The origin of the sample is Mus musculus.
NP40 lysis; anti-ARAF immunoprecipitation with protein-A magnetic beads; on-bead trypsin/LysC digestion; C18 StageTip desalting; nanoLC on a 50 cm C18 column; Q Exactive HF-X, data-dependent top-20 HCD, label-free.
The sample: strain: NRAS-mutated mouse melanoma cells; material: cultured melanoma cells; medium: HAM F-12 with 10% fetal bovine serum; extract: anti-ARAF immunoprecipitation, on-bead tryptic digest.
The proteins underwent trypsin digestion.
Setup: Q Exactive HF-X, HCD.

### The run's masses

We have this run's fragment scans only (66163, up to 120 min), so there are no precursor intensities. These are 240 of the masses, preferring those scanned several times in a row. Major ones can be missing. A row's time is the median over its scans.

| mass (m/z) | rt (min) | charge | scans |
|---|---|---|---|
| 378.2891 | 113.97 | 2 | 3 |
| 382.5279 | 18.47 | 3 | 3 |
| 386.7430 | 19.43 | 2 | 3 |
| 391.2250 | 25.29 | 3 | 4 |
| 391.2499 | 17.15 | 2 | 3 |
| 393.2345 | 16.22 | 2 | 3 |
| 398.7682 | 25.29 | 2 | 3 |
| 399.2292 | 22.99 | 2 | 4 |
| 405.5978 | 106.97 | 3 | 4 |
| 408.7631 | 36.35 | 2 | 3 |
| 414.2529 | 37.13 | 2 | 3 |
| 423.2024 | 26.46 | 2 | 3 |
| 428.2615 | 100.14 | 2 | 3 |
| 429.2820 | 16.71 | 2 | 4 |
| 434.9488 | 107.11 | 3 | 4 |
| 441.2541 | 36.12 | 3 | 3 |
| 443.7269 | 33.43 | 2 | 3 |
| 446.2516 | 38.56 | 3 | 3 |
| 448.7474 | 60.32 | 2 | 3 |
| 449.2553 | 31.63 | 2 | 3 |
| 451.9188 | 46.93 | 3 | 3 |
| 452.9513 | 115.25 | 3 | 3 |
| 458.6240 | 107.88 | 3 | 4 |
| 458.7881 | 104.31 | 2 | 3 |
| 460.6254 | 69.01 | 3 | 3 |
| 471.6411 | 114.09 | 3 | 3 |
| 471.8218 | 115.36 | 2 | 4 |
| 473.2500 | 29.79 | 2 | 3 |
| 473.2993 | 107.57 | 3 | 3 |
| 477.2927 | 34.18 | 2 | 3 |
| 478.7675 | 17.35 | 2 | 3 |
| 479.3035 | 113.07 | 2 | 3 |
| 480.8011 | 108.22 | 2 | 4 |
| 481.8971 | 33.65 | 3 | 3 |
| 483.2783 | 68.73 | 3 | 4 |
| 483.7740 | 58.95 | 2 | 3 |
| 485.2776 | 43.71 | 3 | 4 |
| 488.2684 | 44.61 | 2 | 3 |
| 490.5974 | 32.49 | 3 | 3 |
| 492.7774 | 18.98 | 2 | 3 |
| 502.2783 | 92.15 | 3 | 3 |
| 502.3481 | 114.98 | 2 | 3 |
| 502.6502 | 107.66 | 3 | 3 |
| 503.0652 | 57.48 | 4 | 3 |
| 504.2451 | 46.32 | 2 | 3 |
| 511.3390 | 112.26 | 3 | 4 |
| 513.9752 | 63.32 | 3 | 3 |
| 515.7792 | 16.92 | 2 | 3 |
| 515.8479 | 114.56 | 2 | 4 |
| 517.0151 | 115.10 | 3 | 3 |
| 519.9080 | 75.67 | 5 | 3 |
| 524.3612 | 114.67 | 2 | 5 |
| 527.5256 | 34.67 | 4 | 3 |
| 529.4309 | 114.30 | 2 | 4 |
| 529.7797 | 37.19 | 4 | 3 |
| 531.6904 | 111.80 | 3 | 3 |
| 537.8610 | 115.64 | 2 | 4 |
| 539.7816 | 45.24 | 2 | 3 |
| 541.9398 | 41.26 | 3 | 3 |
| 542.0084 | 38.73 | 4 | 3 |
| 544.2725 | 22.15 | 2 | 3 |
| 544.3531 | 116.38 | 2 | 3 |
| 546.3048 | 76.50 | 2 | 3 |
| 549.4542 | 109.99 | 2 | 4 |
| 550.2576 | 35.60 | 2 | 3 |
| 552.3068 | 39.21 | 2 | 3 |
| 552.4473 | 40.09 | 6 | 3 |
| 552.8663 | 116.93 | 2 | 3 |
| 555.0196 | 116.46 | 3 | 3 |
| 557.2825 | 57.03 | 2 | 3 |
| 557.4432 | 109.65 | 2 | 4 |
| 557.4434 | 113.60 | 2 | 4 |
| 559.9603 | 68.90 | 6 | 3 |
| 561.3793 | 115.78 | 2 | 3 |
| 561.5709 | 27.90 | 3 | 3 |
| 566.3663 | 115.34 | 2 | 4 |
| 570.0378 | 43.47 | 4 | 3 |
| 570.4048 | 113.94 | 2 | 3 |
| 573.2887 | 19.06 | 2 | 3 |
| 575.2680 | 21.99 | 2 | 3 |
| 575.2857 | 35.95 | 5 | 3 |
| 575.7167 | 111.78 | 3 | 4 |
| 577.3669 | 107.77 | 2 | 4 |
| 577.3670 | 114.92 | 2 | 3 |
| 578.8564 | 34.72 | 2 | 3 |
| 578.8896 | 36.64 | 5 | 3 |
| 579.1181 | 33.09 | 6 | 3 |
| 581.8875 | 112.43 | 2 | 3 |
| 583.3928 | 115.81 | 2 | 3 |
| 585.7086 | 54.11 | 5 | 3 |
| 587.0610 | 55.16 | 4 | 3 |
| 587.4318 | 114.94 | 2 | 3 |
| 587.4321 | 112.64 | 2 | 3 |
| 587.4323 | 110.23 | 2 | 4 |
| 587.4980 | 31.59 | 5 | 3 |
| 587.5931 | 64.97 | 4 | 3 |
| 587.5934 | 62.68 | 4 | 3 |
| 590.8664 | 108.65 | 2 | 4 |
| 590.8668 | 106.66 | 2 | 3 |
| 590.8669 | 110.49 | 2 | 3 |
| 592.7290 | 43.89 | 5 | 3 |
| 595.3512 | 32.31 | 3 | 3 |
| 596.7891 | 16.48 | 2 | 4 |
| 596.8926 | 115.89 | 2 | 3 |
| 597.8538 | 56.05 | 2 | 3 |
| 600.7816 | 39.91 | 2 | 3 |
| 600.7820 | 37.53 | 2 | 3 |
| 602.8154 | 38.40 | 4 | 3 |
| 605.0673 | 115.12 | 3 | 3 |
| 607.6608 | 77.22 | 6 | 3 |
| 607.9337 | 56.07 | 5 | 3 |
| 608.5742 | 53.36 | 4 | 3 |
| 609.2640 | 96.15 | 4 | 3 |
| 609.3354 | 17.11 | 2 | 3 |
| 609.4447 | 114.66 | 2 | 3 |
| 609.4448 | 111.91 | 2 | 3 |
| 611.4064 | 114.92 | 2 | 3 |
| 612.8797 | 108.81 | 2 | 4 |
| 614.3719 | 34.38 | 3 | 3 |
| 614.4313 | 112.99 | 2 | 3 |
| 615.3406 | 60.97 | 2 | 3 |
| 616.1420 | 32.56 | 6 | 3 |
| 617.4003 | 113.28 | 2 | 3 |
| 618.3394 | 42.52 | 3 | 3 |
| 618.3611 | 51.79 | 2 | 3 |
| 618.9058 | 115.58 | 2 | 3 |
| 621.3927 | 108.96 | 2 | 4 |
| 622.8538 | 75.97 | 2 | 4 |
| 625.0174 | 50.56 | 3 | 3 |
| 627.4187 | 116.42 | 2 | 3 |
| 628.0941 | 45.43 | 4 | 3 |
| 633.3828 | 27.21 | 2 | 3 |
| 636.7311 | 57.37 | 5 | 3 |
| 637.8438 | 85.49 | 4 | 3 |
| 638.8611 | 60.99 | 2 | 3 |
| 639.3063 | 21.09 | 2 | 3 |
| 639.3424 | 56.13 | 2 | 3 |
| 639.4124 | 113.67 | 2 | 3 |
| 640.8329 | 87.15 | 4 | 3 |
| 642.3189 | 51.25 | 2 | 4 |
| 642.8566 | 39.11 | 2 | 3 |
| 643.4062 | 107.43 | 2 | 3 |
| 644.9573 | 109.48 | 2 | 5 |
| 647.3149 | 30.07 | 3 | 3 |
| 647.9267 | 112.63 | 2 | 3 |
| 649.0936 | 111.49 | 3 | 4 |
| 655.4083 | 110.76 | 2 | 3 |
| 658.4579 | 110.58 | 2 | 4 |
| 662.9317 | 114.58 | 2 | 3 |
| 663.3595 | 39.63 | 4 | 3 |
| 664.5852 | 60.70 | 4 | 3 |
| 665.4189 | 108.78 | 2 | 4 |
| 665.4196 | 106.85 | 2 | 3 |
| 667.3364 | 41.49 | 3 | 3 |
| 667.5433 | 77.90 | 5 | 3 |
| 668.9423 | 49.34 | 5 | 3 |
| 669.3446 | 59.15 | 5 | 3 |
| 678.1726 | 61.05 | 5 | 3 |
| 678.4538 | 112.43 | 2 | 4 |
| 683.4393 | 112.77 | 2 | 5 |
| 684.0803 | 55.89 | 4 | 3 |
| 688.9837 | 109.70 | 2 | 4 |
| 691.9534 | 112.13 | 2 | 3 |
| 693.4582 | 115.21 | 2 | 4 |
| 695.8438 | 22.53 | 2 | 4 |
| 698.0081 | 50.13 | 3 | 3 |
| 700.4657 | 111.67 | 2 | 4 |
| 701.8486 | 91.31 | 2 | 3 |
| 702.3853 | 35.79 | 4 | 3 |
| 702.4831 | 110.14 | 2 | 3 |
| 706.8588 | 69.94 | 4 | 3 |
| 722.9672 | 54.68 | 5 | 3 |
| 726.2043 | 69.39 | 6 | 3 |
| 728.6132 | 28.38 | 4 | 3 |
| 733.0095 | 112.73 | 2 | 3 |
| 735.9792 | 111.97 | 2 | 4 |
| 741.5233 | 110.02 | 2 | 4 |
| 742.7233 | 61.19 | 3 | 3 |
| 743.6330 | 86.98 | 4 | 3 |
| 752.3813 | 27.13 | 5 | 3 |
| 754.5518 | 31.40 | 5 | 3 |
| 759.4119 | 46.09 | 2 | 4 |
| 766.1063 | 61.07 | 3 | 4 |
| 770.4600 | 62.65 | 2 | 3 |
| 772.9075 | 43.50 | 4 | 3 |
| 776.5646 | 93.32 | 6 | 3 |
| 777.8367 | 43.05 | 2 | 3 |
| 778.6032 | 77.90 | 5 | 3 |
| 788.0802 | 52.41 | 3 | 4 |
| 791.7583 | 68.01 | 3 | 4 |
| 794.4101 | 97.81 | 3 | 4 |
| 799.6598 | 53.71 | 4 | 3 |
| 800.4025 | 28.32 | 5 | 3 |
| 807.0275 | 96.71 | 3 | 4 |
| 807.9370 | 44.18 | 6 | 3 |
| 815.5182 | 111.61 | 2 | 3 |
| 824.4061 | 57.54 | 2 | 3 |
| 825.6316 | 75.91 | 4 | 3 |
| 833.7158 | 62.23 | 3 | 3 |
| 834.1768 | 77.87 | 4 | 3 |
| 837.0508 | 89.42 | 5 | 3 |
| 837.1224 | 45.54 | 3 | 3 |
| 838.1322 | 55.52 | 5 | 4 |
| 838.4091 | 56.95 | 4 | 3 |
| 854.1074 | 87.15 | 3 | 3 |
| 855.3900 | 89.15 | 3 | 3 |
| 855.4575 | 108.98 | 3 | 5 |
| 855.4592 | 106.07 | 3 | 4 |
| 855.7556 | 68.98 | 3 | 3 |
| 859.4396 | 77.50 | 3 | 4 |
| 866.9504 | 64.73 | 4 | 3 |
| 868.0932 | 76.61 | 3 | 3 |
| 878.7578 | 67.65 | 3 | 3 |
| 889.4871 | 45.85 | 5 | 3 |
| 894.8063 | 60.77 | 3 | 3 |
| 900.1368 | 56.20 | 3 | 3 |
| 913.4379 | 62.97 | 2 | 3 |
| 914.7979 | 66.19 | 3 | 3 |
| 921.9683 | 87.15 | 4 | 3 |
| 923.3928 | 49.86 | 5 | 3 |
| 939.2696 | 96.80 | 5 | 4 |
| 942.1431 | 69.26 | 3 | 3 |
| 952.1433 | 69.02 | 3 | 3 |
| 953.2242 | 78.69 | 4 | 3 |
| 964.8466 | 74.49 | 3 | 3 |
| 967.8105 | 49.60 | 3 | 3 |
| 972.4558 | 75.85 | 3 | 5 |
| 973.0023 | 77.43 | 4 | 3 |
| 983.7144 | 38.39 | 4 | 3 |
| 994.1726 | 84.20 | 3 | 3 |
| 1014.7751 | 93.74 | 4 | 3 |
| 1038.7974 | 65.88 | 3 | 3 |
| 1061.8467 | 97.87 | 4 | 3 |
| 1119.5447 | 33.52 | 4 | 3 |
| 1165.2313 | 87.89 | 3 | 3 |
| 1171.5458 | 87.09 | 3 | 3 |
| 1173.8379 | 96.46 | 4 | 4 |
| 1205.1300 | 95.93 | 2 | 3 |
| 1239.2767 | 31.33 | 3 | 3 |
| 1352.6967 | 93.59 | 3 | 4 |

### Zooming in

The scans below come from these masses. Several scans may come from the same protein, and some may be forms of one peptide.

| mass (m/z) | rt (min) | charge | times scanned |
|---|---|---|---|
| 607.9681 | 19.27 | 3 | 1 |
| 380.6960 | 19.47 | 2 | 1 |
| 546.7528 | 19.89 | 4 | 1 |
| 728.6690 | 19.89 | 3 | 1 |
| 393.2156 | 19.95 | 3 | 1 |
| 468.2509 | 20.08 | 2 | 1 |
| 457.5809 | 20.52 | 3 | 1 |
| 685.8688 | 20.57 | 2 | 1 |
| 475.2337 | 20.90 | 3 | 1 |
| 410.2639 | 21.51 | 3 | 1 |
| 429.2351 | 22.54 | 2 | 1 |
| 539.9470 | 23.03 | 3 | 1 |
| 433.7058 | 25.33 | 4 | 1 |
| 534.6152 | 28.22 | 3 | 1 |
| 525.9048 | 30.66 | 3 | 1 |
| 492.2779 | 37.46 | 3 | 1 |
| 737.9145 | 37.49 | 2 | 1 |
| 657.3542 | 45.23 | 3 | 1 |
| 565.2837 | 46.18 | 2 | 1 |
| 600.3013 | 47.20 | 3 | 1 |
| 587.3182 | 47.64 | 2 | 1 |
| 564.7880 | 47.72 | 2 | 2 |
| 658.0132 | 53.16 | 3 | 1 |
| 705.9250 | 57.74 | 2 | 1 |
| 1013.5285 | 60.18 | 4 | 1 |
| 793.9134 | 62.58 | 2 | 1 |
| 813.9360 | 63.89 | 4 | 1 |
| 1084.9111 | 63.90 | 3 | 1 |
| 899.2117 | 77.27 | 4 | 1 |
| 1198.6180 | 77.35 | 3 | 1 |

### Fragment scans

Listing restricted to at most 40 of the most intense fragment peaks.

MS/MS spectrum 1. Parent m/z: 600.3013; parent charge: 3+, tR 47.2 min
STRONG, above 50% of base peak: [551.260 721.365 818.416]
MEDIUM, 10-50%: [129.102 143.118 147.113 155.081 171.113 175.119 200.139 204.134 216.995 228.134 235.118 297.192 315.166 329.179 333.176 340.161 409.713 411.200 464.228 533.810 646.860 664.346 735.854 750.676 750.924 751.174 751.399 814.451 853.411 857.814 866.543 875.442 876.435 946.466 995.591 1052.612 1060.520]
Sequence: AVGTPGANAGGAGPGISAMSR (near certain)
From: Protein PRRC2A (Prrc2a, Q7TSC1)
Fragment annotation:
143.118 → a2
155.081 → int PG
171.113 → b2
175.119 → y1
200.139 → a3
228.134 → b3
329.179 → b4
340.161 → int PGAN
409.713 → y8^2
411.200 → int PGANA
464.228 → y4
551.260 → y5
664.346 → y6
721.365 → y7
735.854 → y17^2
818.416 → y8
853.411 → b11
875.442 → y9
946.466 → y10
1060.520 → y12
Probable co-eluting peptide: LVRIGVLDEGK/2 at m/z 599.86, with y1 147.113, y2 204.134, y3 333.176, b8 866.543, b9 995.591, b10 1052.612

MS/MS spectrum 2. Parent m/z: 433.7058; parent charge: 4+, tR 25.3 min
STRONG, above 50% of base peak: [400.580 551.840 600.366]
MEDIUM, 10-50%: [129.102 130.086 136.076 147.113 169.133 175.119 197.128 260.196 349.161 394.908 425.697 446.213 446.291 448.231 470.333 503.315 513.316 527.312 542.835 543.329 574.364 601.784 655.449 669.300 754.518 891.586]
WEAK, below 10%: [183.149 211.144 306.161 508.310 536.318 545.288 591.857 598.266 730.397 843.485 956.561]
Sequence: AGNMGVGMEDGERPRR (toss-up)
From: Protein PRRC2A (Prrc2a, Q7TSC1), if the peptide is right
Fragment annotation:
175.119 → y1
601.784 → y10^2

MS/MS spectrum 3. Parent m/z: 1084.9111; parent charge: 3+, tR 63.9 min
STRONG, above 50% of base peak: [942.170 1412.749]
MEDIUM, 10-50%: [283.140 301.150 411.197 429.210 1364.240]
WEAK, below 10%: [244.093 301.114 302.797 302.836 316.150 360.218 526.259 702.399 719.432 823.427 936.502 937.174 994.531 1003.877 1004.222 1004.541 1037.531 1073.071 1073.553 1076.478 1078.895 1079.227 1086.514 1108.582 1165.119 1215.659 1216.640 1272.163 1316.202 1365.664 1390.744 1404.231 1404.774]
Sequence: GADGKPPSLTLAASTPGPEETLTAATVPPPPRR (very likely)
From: Protein PRRC2A (Prrc2a, Q7TSC1)
Fragment annotation:
244.093 → b3
301.114 → b4
301.150 → int DGK
360.218 → y6^2
411.197 → b5-H2O
429.210 → b5
526.259 → b6
702.399 → y6-NH3
719.432 → y6
823.427 → b9
1003.877 → y30^3
1037.531 → y20^2
1073.071 → y21^2
1078.895 → prec-H2O^3
1079.227 → prec-NH3^3
1108.582 → b12
1165.119 → y23^2
1215.659 → y24^2
1316.202 → b28^2
1364.240 → y27^2
1404.231 → b30-H2O^2
1412.749 → y28^2

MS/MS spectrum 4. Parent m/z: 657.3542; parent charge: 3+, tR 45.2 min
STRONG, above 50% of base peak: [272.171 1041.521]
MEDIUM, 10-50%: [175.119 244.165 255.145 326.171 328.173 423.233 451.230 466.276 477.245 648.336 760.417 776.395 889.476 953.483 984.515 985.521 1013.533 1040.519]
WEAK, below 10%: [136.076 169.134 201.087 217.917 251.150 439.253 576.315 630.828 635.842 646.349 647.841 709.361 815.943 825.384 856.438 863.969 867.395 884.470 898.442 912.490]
Sequence: AELHPVELKPFQDYRK (near certain)
From: Protein PRRC2A (Prrc2a, Q7TSC1)
Fragment annotation:
136.076 → imm(Y)
201.087 → b2
326.171 → int PVE
423.233 → a4
439.253 → int PVEL
451.230 → b4
466.276 → y3
477.245 → y7^2
709.361 → y5
760.417 → y12^2
776.395 → b7
856.438 → y6
889.476 → b8
953.483 → y7

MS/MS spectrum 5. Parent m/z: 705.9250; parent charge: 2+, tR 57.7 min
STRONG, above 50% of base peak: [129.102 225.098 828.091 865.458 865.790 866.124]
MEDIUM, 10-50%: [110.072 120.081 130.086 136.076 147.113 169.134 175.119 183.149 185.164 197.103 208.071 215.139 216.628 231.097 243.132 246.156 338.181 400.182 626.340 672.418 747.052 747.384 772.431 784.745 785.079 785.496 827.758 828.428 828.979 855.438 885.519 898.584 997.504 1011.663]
Sequence: VGDQILLAIRGQK (very likely)
From: Large ribosomal subunit protein uL14m (Mrpl14, Q9D1I6)
Fragment annotation:
129.102 → a2
130.086 → y1-NH3
147.113 → y1
400.182 → b4
672.418 → y6
785.496 → y7
898.584 → y8
1011.663 → y9

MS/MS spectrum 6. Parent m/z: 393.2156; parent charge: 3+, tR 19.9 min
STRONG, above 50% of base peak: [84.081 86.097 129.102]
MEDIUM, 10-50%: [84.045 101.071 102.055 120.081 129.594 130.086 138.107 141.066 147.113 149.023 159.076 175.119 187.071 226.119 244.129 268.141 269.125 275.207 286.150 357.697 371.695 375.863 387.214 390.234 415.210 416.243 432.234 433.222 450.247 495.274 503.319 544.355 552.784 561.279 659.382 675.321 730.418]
Sequence: ERFQNLDKK (near certain)
From: Actin-related protein 2/3 complex subunit 1B (Arpc1b, Q9WV32)
Fragment annotation:
84.045 → imm(E-H2O)
84.081 → imm(K-NH3)
86.097 → imm(L/I)
101.071 → imm(Q)
102.055 → a1
120.081 → imm(F)
129.102 → y1-H2O
129.594 → y2-NH3^2
130.086 → y1-NH3
138.107 → y2^2
147.113 → y1
244.129 → int DK
268.141 → b2-H2O
269.125 → b2-NH3
275.207 → y2
286.150 → b2
387.214 → prec-H2O^3
390.234 → y3
415.210 → b3-H2O
432.234 → int RFQ
433.222 → b3
503.319 → y4
561.279 → b4
675.321 → b5

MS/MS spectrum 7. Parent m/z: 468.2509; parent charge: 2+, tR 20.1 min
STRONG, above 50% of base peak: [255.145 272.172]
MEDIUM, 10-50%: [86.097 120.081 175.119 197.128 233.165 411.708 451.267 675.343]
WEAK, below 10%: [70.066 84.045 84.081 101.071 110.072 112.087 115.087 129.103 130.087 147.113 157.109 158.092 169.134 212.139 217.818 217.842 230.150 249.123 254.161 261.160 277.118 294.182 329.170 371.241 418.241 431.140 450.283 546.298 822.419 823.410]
Sequence: IFEQKDR (near certain)
From: Nuclear pore complex protein Nup88 (Nup88, Q8CEC0) (or a close relative)
Fragment annotation:
84.045 → imm(E-H2O)
84.081 → imm(K-NH3)
86.097 → imm(L/I)
101.071 → imm(Q)
112.087 → imm(R-NH3)
120.081 → imm(F)
157.109 → y1-H2O
158.092 → y1-NH3
175.119 → y1
233.165 → a2
261.160 → b2
329.170 → y5-H2O^2
411.708 → y6^2
418.241 → y3
546.298 → y4
675.343 → y5
822.419 → y6

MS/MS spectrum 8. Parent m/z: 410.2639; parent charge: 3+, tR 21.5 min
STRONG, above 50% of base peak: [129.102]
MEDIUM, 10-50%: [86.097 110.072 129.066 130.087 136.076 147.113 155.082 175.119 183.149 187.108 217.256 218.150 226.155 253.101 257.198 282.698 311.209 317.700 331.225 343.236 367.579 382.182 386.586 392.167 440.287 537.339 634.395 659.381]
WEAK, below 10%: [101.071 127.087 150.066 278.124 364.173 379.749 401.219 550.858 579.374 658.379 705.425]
Sequence: AGPIKKPPPPVK (near certain)
From: Protein PRRC2A (Prrc2a, Q7TSC1)
Fragment annotation:
86.097 → imm(L/I)
101.071 → a2
129.066 → b2
129.102 → y1-H2O
130.087 → y1-NH3
147.113 → y1
317.700 → y6^2
343.236 → y3
367.579 → y10^3
386.586 → y11^3
440.287 → y4
537.339 → y5
550.858 → y10^2
579.374 → y11^2
634.395 → y6

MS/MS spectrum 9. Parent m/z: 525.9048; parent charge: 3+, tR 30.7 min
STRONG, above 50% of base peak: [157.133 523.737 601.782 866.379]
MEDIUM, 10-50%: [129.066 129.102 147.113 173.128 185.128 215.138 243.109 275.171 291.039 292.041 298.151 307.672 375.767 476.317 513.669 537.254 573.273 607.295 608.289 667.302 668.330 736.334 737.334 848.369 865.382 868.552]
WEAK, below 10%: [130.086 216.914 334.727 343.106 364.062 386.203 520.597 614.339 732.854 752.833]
Sequence: AGNMGVGMEDGERPR (near certain)
From: Protein PRRC2A (Prrc2a, Q7TSC1)
Fragment annotation:
129.066 → b2
243.109 → b3
307.672 → y5^2
523.737 → y9^2
573.273 → y10^2
601.782 → y11^2
614.339 → y5
667.302 → y12^2
752.833 → y14^2

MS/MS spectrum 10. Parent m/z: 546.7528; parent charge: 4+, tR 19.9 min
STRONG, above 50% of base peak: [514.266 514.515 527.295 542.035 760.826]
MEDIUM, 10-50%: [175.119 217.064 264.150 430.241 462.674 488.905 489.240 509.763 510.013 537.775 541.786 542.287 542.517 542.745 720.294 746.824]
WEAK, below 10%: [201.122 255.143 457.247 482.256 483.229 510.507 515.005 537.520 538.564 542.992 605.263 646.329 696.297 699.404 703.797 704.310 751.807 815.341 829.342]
Sequence: EFRGDDGRGGGSGGTNHPSAPR (very likely)
From: Protein PRRC2A (Prrc2a, Q7TSC1)
Fragment annotation:
175.119 → y1
255.143 → y2-NH3
264.150 → y5^2
430.241 → y4
488.905 → y16^3
489.240 → y16^3 M+1
527.295 → y5
605.263 → b5
703.797 → b15^2
720.294 → b6
751.807 → b16-H2O^2
760.826 → b16^2
829.342 → b17^2

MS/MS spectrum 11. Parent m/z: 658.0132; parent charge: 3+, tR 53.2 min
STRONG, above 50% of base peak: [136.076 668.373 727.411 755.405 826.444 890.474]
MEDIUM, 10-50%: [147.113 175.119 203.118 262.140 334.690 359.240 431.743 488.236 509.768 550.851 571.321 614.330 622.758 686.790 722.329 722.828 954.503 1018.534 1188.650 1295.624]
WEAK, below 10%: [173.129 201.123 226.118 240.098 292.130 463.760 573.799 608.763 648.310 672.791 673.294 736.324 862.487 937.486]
Sequence: TQRIDLYQQASPPDALR (near certain)
From: Protein PRRC2A (Prrc2a, Q7TSC1)
Fragment annotation:
136.076 → imm(Y)
175.119 → y1
292.130 → int YQ
334.690 → y6^2
359.240 → y3
509.768 → b8^2
571.321 → y5
573.799 → b9^2
614.330 → b5
668.373 → y6
727.411 → b6
755.405 → y7
826.444 → y8
890.474 → b7
954.503 → y9
1018.534 → b8

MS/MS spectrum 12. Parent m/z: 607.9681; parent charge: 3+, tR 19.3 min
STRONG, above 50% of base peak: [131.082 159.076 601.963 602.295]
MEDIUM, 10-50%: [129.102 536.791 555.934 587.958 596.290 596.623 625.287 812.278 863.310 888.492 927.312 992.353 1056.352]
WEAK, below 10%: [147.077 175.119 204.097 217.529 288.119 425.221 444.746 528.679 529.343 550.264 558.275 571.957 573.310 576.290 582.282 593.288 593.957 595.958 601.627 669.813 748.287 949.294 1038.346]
Sequence: RSFSSQRPGMDRQNR (toss-up)
From: Protein PRRC2A (Prrc2a, Q7TSC1), if the peptide is right
Fragment annotation:
175.119 → y1
425.221 → b7^2
555.934 → y14^3
601.963 → prec-H2O^3
602.295 → prec-NH3^3
625.287 → b11^2

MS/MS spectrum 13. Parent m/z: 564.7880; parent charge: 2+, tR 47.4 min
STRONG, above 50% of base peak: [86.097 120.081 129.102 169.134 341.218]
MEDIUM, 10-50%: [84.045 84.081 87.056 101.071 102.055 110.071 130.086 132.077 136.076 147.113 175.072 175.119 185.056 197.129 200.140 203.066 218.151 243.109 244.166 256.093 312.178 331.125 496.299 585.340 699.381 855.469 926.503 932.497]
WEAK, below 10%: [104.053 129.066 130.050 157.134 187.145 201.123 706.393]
Sequence: DSAGVNPFPPK (near certain)
From: Protein PRRC2A (Prrc2a, Q7TSC1)
Fragment annotation:
84.081 → imm(K-NH3)
87.056 → imm(N)
101.071 → int AG-CO
120.081 → imm(F)
129.066 → int AG
129.102 → y1-H2O
130.086 → y1-NH3
147.113 → y1
175.072 → a2
185.056 → b2-H2O
203.066 → b2
244.166 → y2
256.093 → b3-H2O
331.125 → b4
341.218 → y3
585.340 → y5
699.381 → y6
855.469 → y8
926.503 → y9

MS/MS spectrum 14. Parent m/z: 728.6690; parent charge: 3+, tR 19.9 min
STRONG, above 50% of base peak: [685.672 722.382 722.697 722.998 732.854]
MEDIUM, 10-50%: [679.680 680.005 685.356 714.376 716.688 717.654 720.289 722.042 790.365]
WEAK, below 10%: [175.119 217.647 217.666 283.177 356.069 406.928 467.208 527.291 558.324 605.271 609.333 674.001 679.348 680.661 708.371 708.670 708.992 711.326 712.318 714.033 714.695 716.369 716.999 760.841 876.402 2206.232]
Same neutral mass as scan 10, in a different charge state and at about the same time. Shared peaks include that scan's b5, b6, b16^2, y1 and y5.
Sequence: EFRGDDGRGGGSGGTNHPSAPR (very likely)
From: Protein PRRC2A (Prrc2a, Q7TSC1)
Fragment annotation:
175.119 → y1
467.208 → b8^2
527.291 → y5
605.271 → b5
720.289 → b6
722.998 → prec-NH3^3
732.854 → y16^2
760.841 → b16^2
790.365 → y17^2
876.402 → y19^2

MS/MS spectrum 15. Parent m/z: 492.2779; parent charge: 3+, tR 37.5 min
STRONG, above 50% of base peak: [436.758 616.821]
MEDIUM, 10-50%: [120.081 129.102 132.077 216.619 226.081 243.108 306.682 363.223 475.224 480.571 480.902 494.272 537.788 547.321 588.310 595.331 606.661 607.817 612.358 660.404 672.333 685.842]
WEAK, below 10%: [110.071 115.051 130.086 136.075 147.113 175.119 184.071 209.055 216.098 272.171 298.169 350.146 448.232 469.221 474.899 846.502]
Sequence: NSVSQISVLSGGKAK (very likely)
From: Actin-related protein 2/3 complex subunit 1B (Arpc1b, Q9WV32)
Fragment annotation:
129.102 → y1-H2O
130.086 → y1-NH3
147.113 → y1
184.071 → b2-H2O
547.321 → y6
660.404 → y7
846.502 → y9

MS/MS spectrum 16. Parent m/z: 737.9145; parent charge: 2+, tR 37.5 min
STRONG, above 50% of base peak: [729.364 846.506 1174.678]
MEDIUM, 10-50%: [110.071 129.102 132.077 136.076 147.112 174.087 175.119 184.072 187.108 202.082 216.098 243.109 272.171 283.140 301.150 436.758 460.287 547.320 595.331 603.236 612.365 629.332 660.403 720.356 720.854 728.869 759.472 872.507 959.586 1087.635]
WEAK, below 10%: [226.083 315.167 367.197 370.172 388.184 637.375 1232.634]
The same neutral mass as scan 15, at another charge and at about the same time. Shared peaks include that scan's y1, y6, y7 and y9.
Sequence: NSVSQISVLSGGKAK (near certain)
From: Actin-related protein 2/3 complex subunit 1B (Arpc1b, Q9WV32)
Fragment annotation:
129.102 → y1-H2O
147.112 → y1
174.087 → a2
184.072 → b2-H2O
187.108 → int SV
202.082 → b2
216.098 → int SQ
283.140 → b3-H2O
301.150 → b3
315.167 → int VSQ
370.172 → b4-H2O
388.184 → b4
460.287 → y5
547.320 → y6
637.375 → y13^2
660.403 → y7
759.472 → y8
846.506 → y9
959.586 → y10
1087.635 → y11
1174.678 → y12

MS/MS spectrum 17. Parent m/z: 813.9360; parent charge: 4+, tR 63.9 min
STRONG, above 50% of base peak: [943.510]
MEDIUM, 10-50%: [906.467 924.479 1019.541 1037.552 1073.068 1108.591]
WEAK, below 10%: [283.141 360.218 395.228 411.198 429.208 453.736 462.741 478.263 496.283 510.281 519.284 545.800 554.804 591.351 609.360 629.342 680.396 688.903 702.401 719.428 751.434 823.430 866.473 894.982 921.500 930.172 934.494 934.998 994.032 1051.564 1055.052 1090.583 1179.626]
Same neutral mass as scan 3, in a different charge state and at about the same time. Shared peaks include scan 3's b5, b9, b12, y6, y6^2 and y21^2.
Sequence: GADGKPPSLTLAASTPGPEETLTAATVPPPPRR (very likely)
From: Protein PRRC2A (Prrc2a, Q7TSC1)
Fragment annotation:
360.218 → y6^2
395.228 → int PPSL
411.198 → b5-H2O
429.208 → b5
453.736 → b10-H2O^2
462.741 → b10^2
510.281 → b11-H2O^2
519.284 → b11^2
545.800 → b12-H2O^2
554.804 → b12^2
609.360 → int PPSLTL
629.342 → y18^3
680.396 → y13-NH3^2
688.903 → y13^2
702.401 → y6-NH3
719.428 → y6
823.430 → b9
866.473 → y16^2
894.982 → y17^2
906.467 → b10-H2O
924.479 → b10
934.494 → y18-H2O^2
934.998 → y18-NH3^2
943.510 → y18^2
994.032 → y19^2
1019.541 → b11-H2O
1037.552 → b11
1073.068 → y21^2
1090.583 → b12-H2O
1108.591 → b12
1179.626 → b13

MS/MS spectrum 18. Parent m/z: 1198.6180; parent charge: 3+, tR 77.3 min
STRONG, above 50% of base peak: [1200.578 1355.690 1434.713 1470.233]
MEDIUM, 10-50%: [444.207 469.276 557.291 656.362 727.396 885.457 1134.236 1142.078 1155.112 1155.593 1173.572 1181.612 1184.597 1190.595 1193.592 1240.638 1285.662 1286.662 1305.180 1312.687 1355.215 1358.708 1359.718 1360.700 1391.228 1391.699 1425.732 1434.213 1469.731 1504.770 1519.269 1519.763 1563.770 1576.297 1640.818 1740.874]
Sequence: GEKELVASATEAVPISRDWELLPSASTSAEPQPK (very likely)
From: Protein PRRC2A (Prrc2a, Q7TSC1)
Fragment annotation:
444.207 → b4
469.276 → y4
557.291 → b5
656.362 → b6
727.396 → b7
885.457 → b9
1155.112 → y21^2
1285.662 → b13
1286.662 → b13 M+1
1312.687 → y13
1355.215 → y25^2
1360.700 → b26-NH3^2
1425.732 → y14
1434.213 → y27^2
1469.731 → y28^2
1470.233 → y28^2 M+1
1519.269 → y29^2
1519.763 → y29^2 M+1
1740.874 → y16

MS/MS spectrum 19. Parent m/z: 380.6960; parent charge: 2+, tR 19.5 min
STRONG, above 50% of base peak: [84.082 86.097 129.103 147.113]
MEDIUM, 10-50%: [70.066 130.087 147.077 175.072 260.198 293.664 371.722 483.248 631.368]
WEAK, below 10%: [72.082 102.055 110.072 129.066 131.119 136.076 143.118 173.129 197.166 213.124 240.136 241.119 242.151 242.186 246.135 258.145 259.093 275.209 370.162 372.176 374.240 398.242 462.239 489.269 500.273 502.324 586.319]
Sequence: SSPDGGLK (near certain)
From: Protein PRRC2A (Prrc2a, Q7TSC1)
Fragment annotation:
70.066 → imm(P)
84.082 → imm(K-NH3)
86.097 → imm(L/I)
129.103 → y1-H2O
130.087 → y1-NH3
147.077 → a2
147.113 → y1
175.072 → b2
242.186 → y2-H2O
260.198 → y2
293.664 → y6^2
374.240 → y4
489.269 → y5
586.319 → y6

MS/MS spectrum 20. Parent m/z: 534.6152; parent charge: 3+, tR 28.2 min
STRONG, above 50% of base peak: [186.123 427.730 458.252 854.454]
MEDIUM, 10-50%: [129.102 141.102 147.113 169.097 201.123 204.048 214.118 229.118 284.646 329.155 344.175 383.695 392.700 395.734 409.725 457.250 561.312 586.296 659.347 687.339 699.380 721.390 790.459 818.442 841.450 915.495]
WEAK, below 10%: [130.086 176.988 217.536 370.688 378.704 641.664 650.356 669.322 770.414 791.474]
Sequence: RGDKETPPAALMTSK (near certain)
From: Protein PRRC2A (Prrc2a, Q7TSC1)
Fragment annotation:
129.102 → y1-H2O
130.086 → y1-NH3
141.102 → int PA-CO
147.113 → y1
169.097 → int PA
284.646 → b5-H2O^2
329.155 → b3
344.175 → b6^2
383.695 → b7-H2O^2
392.700 → b7^2
409.725 → y8^2
457.250 → b4
458.252 → y9^2
561.312 → y5-H2O
586.296 → b5
650.356 → y6
659.347 → a6
687.339 → b6
721.390 → y7
818.442 → y8
915.495 → y9

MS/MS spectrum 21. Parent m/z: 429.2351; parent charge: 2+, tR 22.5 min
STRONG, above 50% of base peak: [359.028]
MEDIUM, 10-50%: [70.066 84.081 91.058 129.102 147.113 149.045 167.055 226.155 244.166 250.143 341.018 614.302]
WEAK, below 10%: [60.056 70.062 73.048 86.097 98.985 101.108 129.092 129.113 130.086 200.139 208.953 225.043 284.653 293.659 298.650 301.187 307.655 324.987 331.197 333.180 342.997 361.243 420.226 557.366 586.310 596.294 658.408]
Sequence: RSWPSPK (very likely)
From: Protein PRRC2A (Prrc2a, Q7TSC1)
Fragment annotation:
70.066 → imm(P)
84.081 → imm(K-NH3)
101.108 → imm(K)
129.102 → y1-H2O
129.113 → a1
130.086 → y1-NH3
147.113 → y1
226.155 → y2-H2O
244.166 → y2
298.650 → b5-H2O^2
307.655 → b5^2
331.197 → y3
420.226 → prec-H2O^2
586.310 → a5
596.294 → b5-H2O
614.302 → b5

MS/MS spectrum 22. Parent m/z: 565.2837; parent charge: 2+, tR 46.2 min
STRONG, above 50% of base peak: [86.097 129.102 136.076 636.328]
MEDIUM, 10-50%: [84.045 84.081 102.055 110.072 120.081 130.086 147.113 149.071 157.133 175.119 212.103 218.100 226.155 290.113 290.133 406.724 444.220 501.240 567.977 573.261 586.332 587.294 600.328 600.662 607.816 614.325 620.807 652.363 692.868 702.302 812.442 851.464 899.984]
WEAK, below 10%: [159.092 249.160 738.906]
Sequence: WMPKPWER (very likely)
From: Protein PRRC2A (Prrc2a, Q7TSC1)
Fragment annotation:
84.045 → imm(E-H2O)
84.081 → imm(K-NH3)
102.055 → imm(E)
159.092 → imm(W)
175.119 → y1
290.133 → a2
406.724 → y6^2
587.294 → y4
812.442 → y6

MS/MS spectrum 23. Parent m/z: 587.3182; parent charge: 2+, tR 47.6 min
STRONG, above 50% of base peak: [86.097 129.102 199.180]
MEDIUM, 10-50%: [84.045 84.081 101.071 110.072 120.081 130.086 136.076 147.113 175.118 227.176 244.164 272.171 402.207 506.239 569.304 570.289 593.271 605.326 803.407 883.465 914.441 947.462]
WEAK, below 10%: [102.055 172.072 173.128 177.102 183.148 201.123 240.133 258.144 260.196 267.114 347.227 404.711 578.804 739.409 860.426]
Sequence: LISGPLSPM(ox)SR (near certain)
From: Protein PRRC2A (Prrc2a, Q7TSC1)
Fragment annotation:
86.097 → imm(L/I)
175.118 → y1
199.180 → a2
227.176 → b2
240.133 → int ISG-H2O
258.144 → int ISG
402.207 → y7^2
506.239 → y4
578.804 → prec-NH3^2
593.271 → y5
739.409 → y7-CH4SO
803.407 → y7
860.426 → y8
883.465 → y9-CH4SO
947.462 → y9

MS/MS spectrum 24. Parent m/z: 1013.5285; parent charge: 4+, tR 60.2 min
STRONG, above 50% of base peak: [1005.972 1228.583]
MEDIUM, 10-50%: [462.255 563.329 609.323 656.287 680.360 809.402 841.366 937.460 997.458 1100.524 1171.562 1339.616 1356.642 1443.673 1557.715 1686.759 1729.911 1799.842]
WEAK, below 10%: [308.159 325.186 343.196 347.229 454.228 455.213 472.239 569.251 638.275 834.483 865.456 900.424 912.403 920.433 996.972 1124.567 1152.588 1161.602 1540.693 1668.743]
Sequence: QERENAARGADGKPPSLTLAASTPGPEETLTAATVPPPPR (toss-up)
From: Protein PRRC2A (Prrc2a, Q7TSC1), if the peptide is right
Fragment annotation:
563.329 → y5
834.483 → y8
865.456 → y17^2
937.460 → b8-H2O
1152.588 → b23-H2O^2
1161.602 → b23^2
1729.911 → y17

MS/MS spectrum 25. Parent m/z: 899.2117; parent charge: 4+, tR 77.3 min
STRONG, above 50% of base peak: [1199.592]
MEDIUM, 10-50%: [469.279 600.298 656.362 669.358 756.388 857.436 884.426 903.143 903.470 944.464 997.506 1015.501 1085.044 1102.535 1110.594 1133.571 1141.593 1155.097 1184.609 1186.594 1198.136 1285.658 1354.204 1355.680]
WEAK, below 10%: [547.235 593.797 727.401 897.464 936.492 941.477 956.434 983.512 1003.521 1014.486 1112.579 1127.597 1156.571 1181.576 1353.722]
Same neutral mass as scan 18, at another charge and at about the same time. Shared peaks include scan 18's b6, b7, b13, y4 and y21^2.
Sequence: GEKELVASATEAVPISRDWELLPSASTSAEPQPK (very likely)
From: Protein PRRC2A (Prrc2a, Q7TSC1)
Fragment annotation:
469.279 → y4
593.797 → b12^2
600.298 → y12^2
656.362 → b6
669.358 → y6
727.401 → b7
756.388 → y7
857.436 → y8
944.464 → y9
997.506 → y10-H2O
1015.501 → y10
1085.044 → b20^2
1102.535 → y11
1141.593 → b21^2
1155.097 → y21^2
1181.576 → y12-H2O
1186.594 → b12
1198.136 → b22^2
1199.592 → y12
1285.658 → b13

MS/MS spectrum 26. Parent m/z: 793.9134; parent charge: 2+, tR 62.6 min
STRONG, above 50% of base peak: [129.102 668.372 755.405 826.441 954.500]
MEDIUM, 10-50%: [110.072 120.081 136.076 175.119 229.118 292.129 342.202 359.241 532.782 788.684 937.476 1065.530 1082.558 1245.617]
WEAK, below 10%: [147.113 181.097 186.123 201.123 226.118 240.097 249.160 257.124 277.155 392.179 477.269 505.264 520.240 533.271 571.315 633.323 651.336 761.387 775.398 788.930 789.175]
Against scan 11, the neutral mass is about 385.21 Da lighter. Shared peaks include scan 11's y1, y3, y5, y6, y7, y8 and y9. Moved by the same mass: scan 11's b5 to 229.118 (b2 here), b6 to 342.202 (b3 here), b7 to 505.264 (b4 here), b8 to 633.323 (b5 here).
Sequence: IDLYQQASPPDALR (near certain)
From: Protein PRRC2A (Prrc2a, Q7TSC1)
Fragment annotation:
136.076 → imm(Y)
175.119 → y1
201.123 → a2
229.118 → b2
249.160 → int LY-CO
257.124 → int QQ
277.155 → int LY
292.129 → int YQ
342.202 → b3
359.241 → y3
392.179 → int DLY
477.269 → a4
505.264 → b4
520.240 → int DLYQ
532.782 → y10-H2O^2
533.271 → y10-NH3^2
571.315 → y5
633.323 → b5
668.372 → y6
755.405 → y7
761.387 → b6
826.441 → y8
937.476 → y9-NH3
954.500 → y9
1065.530 → y10-NH3
1082.558 → y10
1245.617 → y11

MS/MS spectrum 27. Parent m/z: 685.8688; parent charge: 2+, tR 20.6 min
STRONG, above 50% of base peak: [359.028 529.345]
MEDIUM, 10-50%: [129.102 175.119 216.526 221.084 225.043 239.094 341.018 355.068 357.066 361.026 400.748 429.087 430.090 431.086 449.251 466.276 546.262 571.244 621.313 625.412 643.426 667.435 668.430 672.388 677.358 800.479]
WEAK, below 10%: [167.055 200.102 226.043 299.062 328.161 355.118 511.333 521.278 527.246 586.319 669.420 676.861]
Sequence: AQQQDKPPRFR (near certain)
From: Protein PRRC2A (Prrc2a, Q7TSC1)
Fragment annotation:
175.119 → y1
200.102 → b2
328.161 → b3
400.748 → y6^2
449.251 → y7-H2O^2
571.244 → b5
586.319 → y9^2
672.388 → y5
676.861 → prec-H2O^2
677.358 → prec-NH3^2
800.479 → y6

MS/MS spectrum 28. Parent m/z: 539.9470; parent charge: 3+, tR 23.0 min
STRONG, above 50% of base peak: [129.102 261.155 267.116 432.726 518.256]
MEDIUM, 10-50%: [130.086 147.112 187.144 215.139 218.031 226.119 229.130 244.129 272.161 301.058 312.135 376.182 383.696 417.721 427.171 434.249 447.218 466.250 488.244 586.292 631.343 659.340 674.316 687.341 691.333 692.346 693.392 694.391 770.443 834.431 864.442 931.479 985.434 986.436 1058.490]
Relative to scan 20, this peptide measures about 16.00 Da heavier. The peaks in common include that scan's b5, b6 and y1. Shifted by that mass, divided by the ion's charge: scan 20's y8 to 834.431, y8^2 to 417.721, y9 to 931.479, y9^2 to 466.250.
Sequence: RGDKETPPAALM(ox)TSK (very likely)
From: Protein PRRC2A (Prrc2a, Q7TSC1)
Fragment annotation:
129.102 → y1-H2O
130.086 → y1-NH3
147.112 → y1
229.130 → b4^2
312.135 → b3-NH3
383.696 → b7-H2O^2
417.721 → y8^2
434.249 → y9-CH4SO^2
466.250 → y9^2
586.292 → b5
687.341 → b6
770.443 → y8-CH4SO
834.431 → y8
931.479 → y9

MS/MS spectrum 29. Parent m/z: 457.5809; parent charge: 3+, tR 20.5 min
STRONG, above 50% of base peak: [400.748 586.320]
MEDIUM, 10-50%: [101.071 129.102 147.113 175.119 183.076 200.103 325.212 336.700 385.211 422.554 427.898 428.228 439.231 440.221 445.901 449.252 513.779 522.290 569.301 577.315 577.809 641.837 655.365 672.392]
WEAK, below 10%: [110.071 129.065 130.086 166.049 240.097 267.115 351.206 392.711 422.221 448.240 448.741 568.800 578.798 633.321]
Same neutral mass as scan 27, in a different charge state and at about the same time. Shared peaks include that scan's b2, y1, y5, y6^2 and y9^2.
Sequence: AQQQDKPPRFR (near certain)
From: Protein PRRC2A (Prrc2a, Q7TSC1)
Fragment annotation:
101.071 → imm(Q)
175.119 → y1
183.076 → b2-NH3
200.103 → b2
336.700 → y5^2
400.748 → y6^2
449.252 → y7-H2O^2
513.779 → y8-NH3^2
522.290 → y8^2
577.315 → y9-H2O^2
577.809 → y9-NH3^2
586.320 → y9^2
641.837 → y10-NH3^2
655.365 → y5-NH3
672.392 → y5

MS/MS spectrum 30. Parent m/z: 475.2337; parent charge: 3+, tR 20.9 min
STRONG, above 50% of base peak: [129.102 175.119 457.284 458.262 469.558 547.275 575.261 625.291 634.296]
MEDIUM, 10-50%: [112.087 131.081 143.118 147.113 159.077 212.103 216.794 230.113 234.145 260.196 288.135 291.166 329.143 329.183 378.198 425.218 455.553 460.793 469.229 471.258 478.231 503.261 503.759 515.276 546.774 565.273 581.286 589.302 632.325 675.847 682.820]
Sequence: RSFSSQRPGMDR (very likely)
From: Protein PRRC2A (Prrc2a, Q7TSC1)
Fragment annotation:
112.087 → imm(R-NH3)
175.119 → y1
288.135 → y5^2
425.218 → b7^2
469.229 → prec-H2O^3
469.558 → prec-NH3^3
565.273 → b5
575.261 → y5
625.291 → b11^2
634.296 → y11^2

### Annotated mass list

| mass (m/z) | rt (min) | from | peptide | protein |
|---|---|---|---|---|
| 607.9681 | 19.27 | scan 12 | RSFSSQRPGMDRQNR (uncertain) | Prrc2a, if the peptide is right |
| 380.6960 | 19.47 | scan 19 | SSPDGGLK | Prrc2a |
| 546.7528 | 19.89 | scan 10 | EFRGDDGRGGGSGGTNHPSAPR | Prrc2a |
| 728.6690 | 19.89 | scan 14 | EFRGDDGRGGGSGGTNHPSAPR | Prrc2a |
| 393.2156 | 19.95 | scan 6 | ERFQNLDKK | Arpc1b |
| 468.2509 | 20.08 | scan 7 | IFEQKDR | Nup88 (or a close relative) |
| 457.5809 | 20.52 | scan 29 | AQQQDKPPRFR | Prrc2a |
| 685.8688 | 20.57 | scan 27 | AQQQDKPPRFR | Prrc2a |
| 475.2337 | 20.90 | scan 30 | RSFSSQRPGMDR | Prrc2a |
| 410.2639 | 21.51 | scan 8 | AGPIKKPPPPVK | Prrc2a |
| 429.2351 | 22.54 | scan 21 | RSWPSPK | Prrc2a |
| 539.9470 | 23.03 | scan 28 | RGDKETPPAALM(ox)TSK | Prrc2a |
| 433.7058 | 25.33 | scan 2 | AGNMGVGMEDGERPRR (uncertain) | Prrc2a, if the peptide is right |
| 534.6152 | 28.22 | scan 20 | RGDKETPPAALMTSK | Prrc2a |
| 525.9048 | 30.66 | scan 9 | AGNMGVGMEDGERPR | Prrc2a |
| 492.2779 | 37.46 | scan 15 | NSVSQISVLSGGKAK | Arpc1b |
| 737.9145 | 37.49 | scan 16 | NSVSQISVLSGGKAK | Arpc1b |
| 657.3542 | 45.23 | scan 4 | AELHPVELKPFQDYRK | Prrc2a |
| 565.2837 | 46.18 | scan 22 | WMPKPWER | Prrc2a |
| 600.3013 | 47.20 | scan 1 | AVGTPGANAGGAGPGISAMSR | Prrc2a |
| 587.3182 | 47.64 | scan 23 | LISGPLSPM(ox)SR | Prrc2a |
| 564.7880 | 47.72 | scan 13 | DSAGVNPFPPK | Prrc2a |
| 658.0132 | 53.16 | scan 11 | TQRIDLYQQASPPDALR | Prrc2a |
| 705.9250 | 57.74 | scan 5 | VGDQILLAIRGQK | Mrpl14 |
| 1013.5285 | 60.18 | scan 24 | QERENAARGADGKPPSLTLAASTPGPEETLTAATVPPPPR (uncertain) | Prrc2a, if the peptide is right |
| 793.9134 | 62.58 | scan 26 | IDLYQQASPPDALR | Prrc2a |
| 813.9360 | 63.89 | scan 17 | GADGKPPSLTLAASTPGPEETLTAATVPPPPRR | Prrc2a |
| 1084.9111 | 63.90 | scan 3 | GADGKPPSLTLAASTPGPEETLTAATVPPPPRR | Prrc2a |
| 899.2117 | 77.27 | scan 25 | GEKELVASATEAVPISRDWELLPSASTSAEPQPK | Prrc2a |
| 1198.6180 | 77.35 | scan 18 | GEKELVASATEAVPISRDWELLPSASTSAEPQPK | Prrc2a |

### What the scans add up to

- Scans 1, 3, 4, 8, 9, 10, 11, 13, 14, 17, 18, 19, 20, 21, 22, 23, 25, 26, 27, 28, 29 and 30: 17 peptides of Protein PRRC2A (Prrc2a, Q7TSC1). These scans cover residues 948-959, 1057-1078, 1211-1236, 1243-1253, 1265-1297, 1331-1366, 1379-1390, 1427-1433, 1545-1555, 1666-1673, 1780-1813, 2049-2064 and 2104-2128 of its 2158 residues. Scans 2, 12 and 24 may belong here too.
- Scans 6, 15 and 16: 2 peptides of Actin-related protein 2/3 complex subunit 1B (Arpc1b, Q9WV32). These scans cover residues 300-308 and 327-341 of its 372 residues.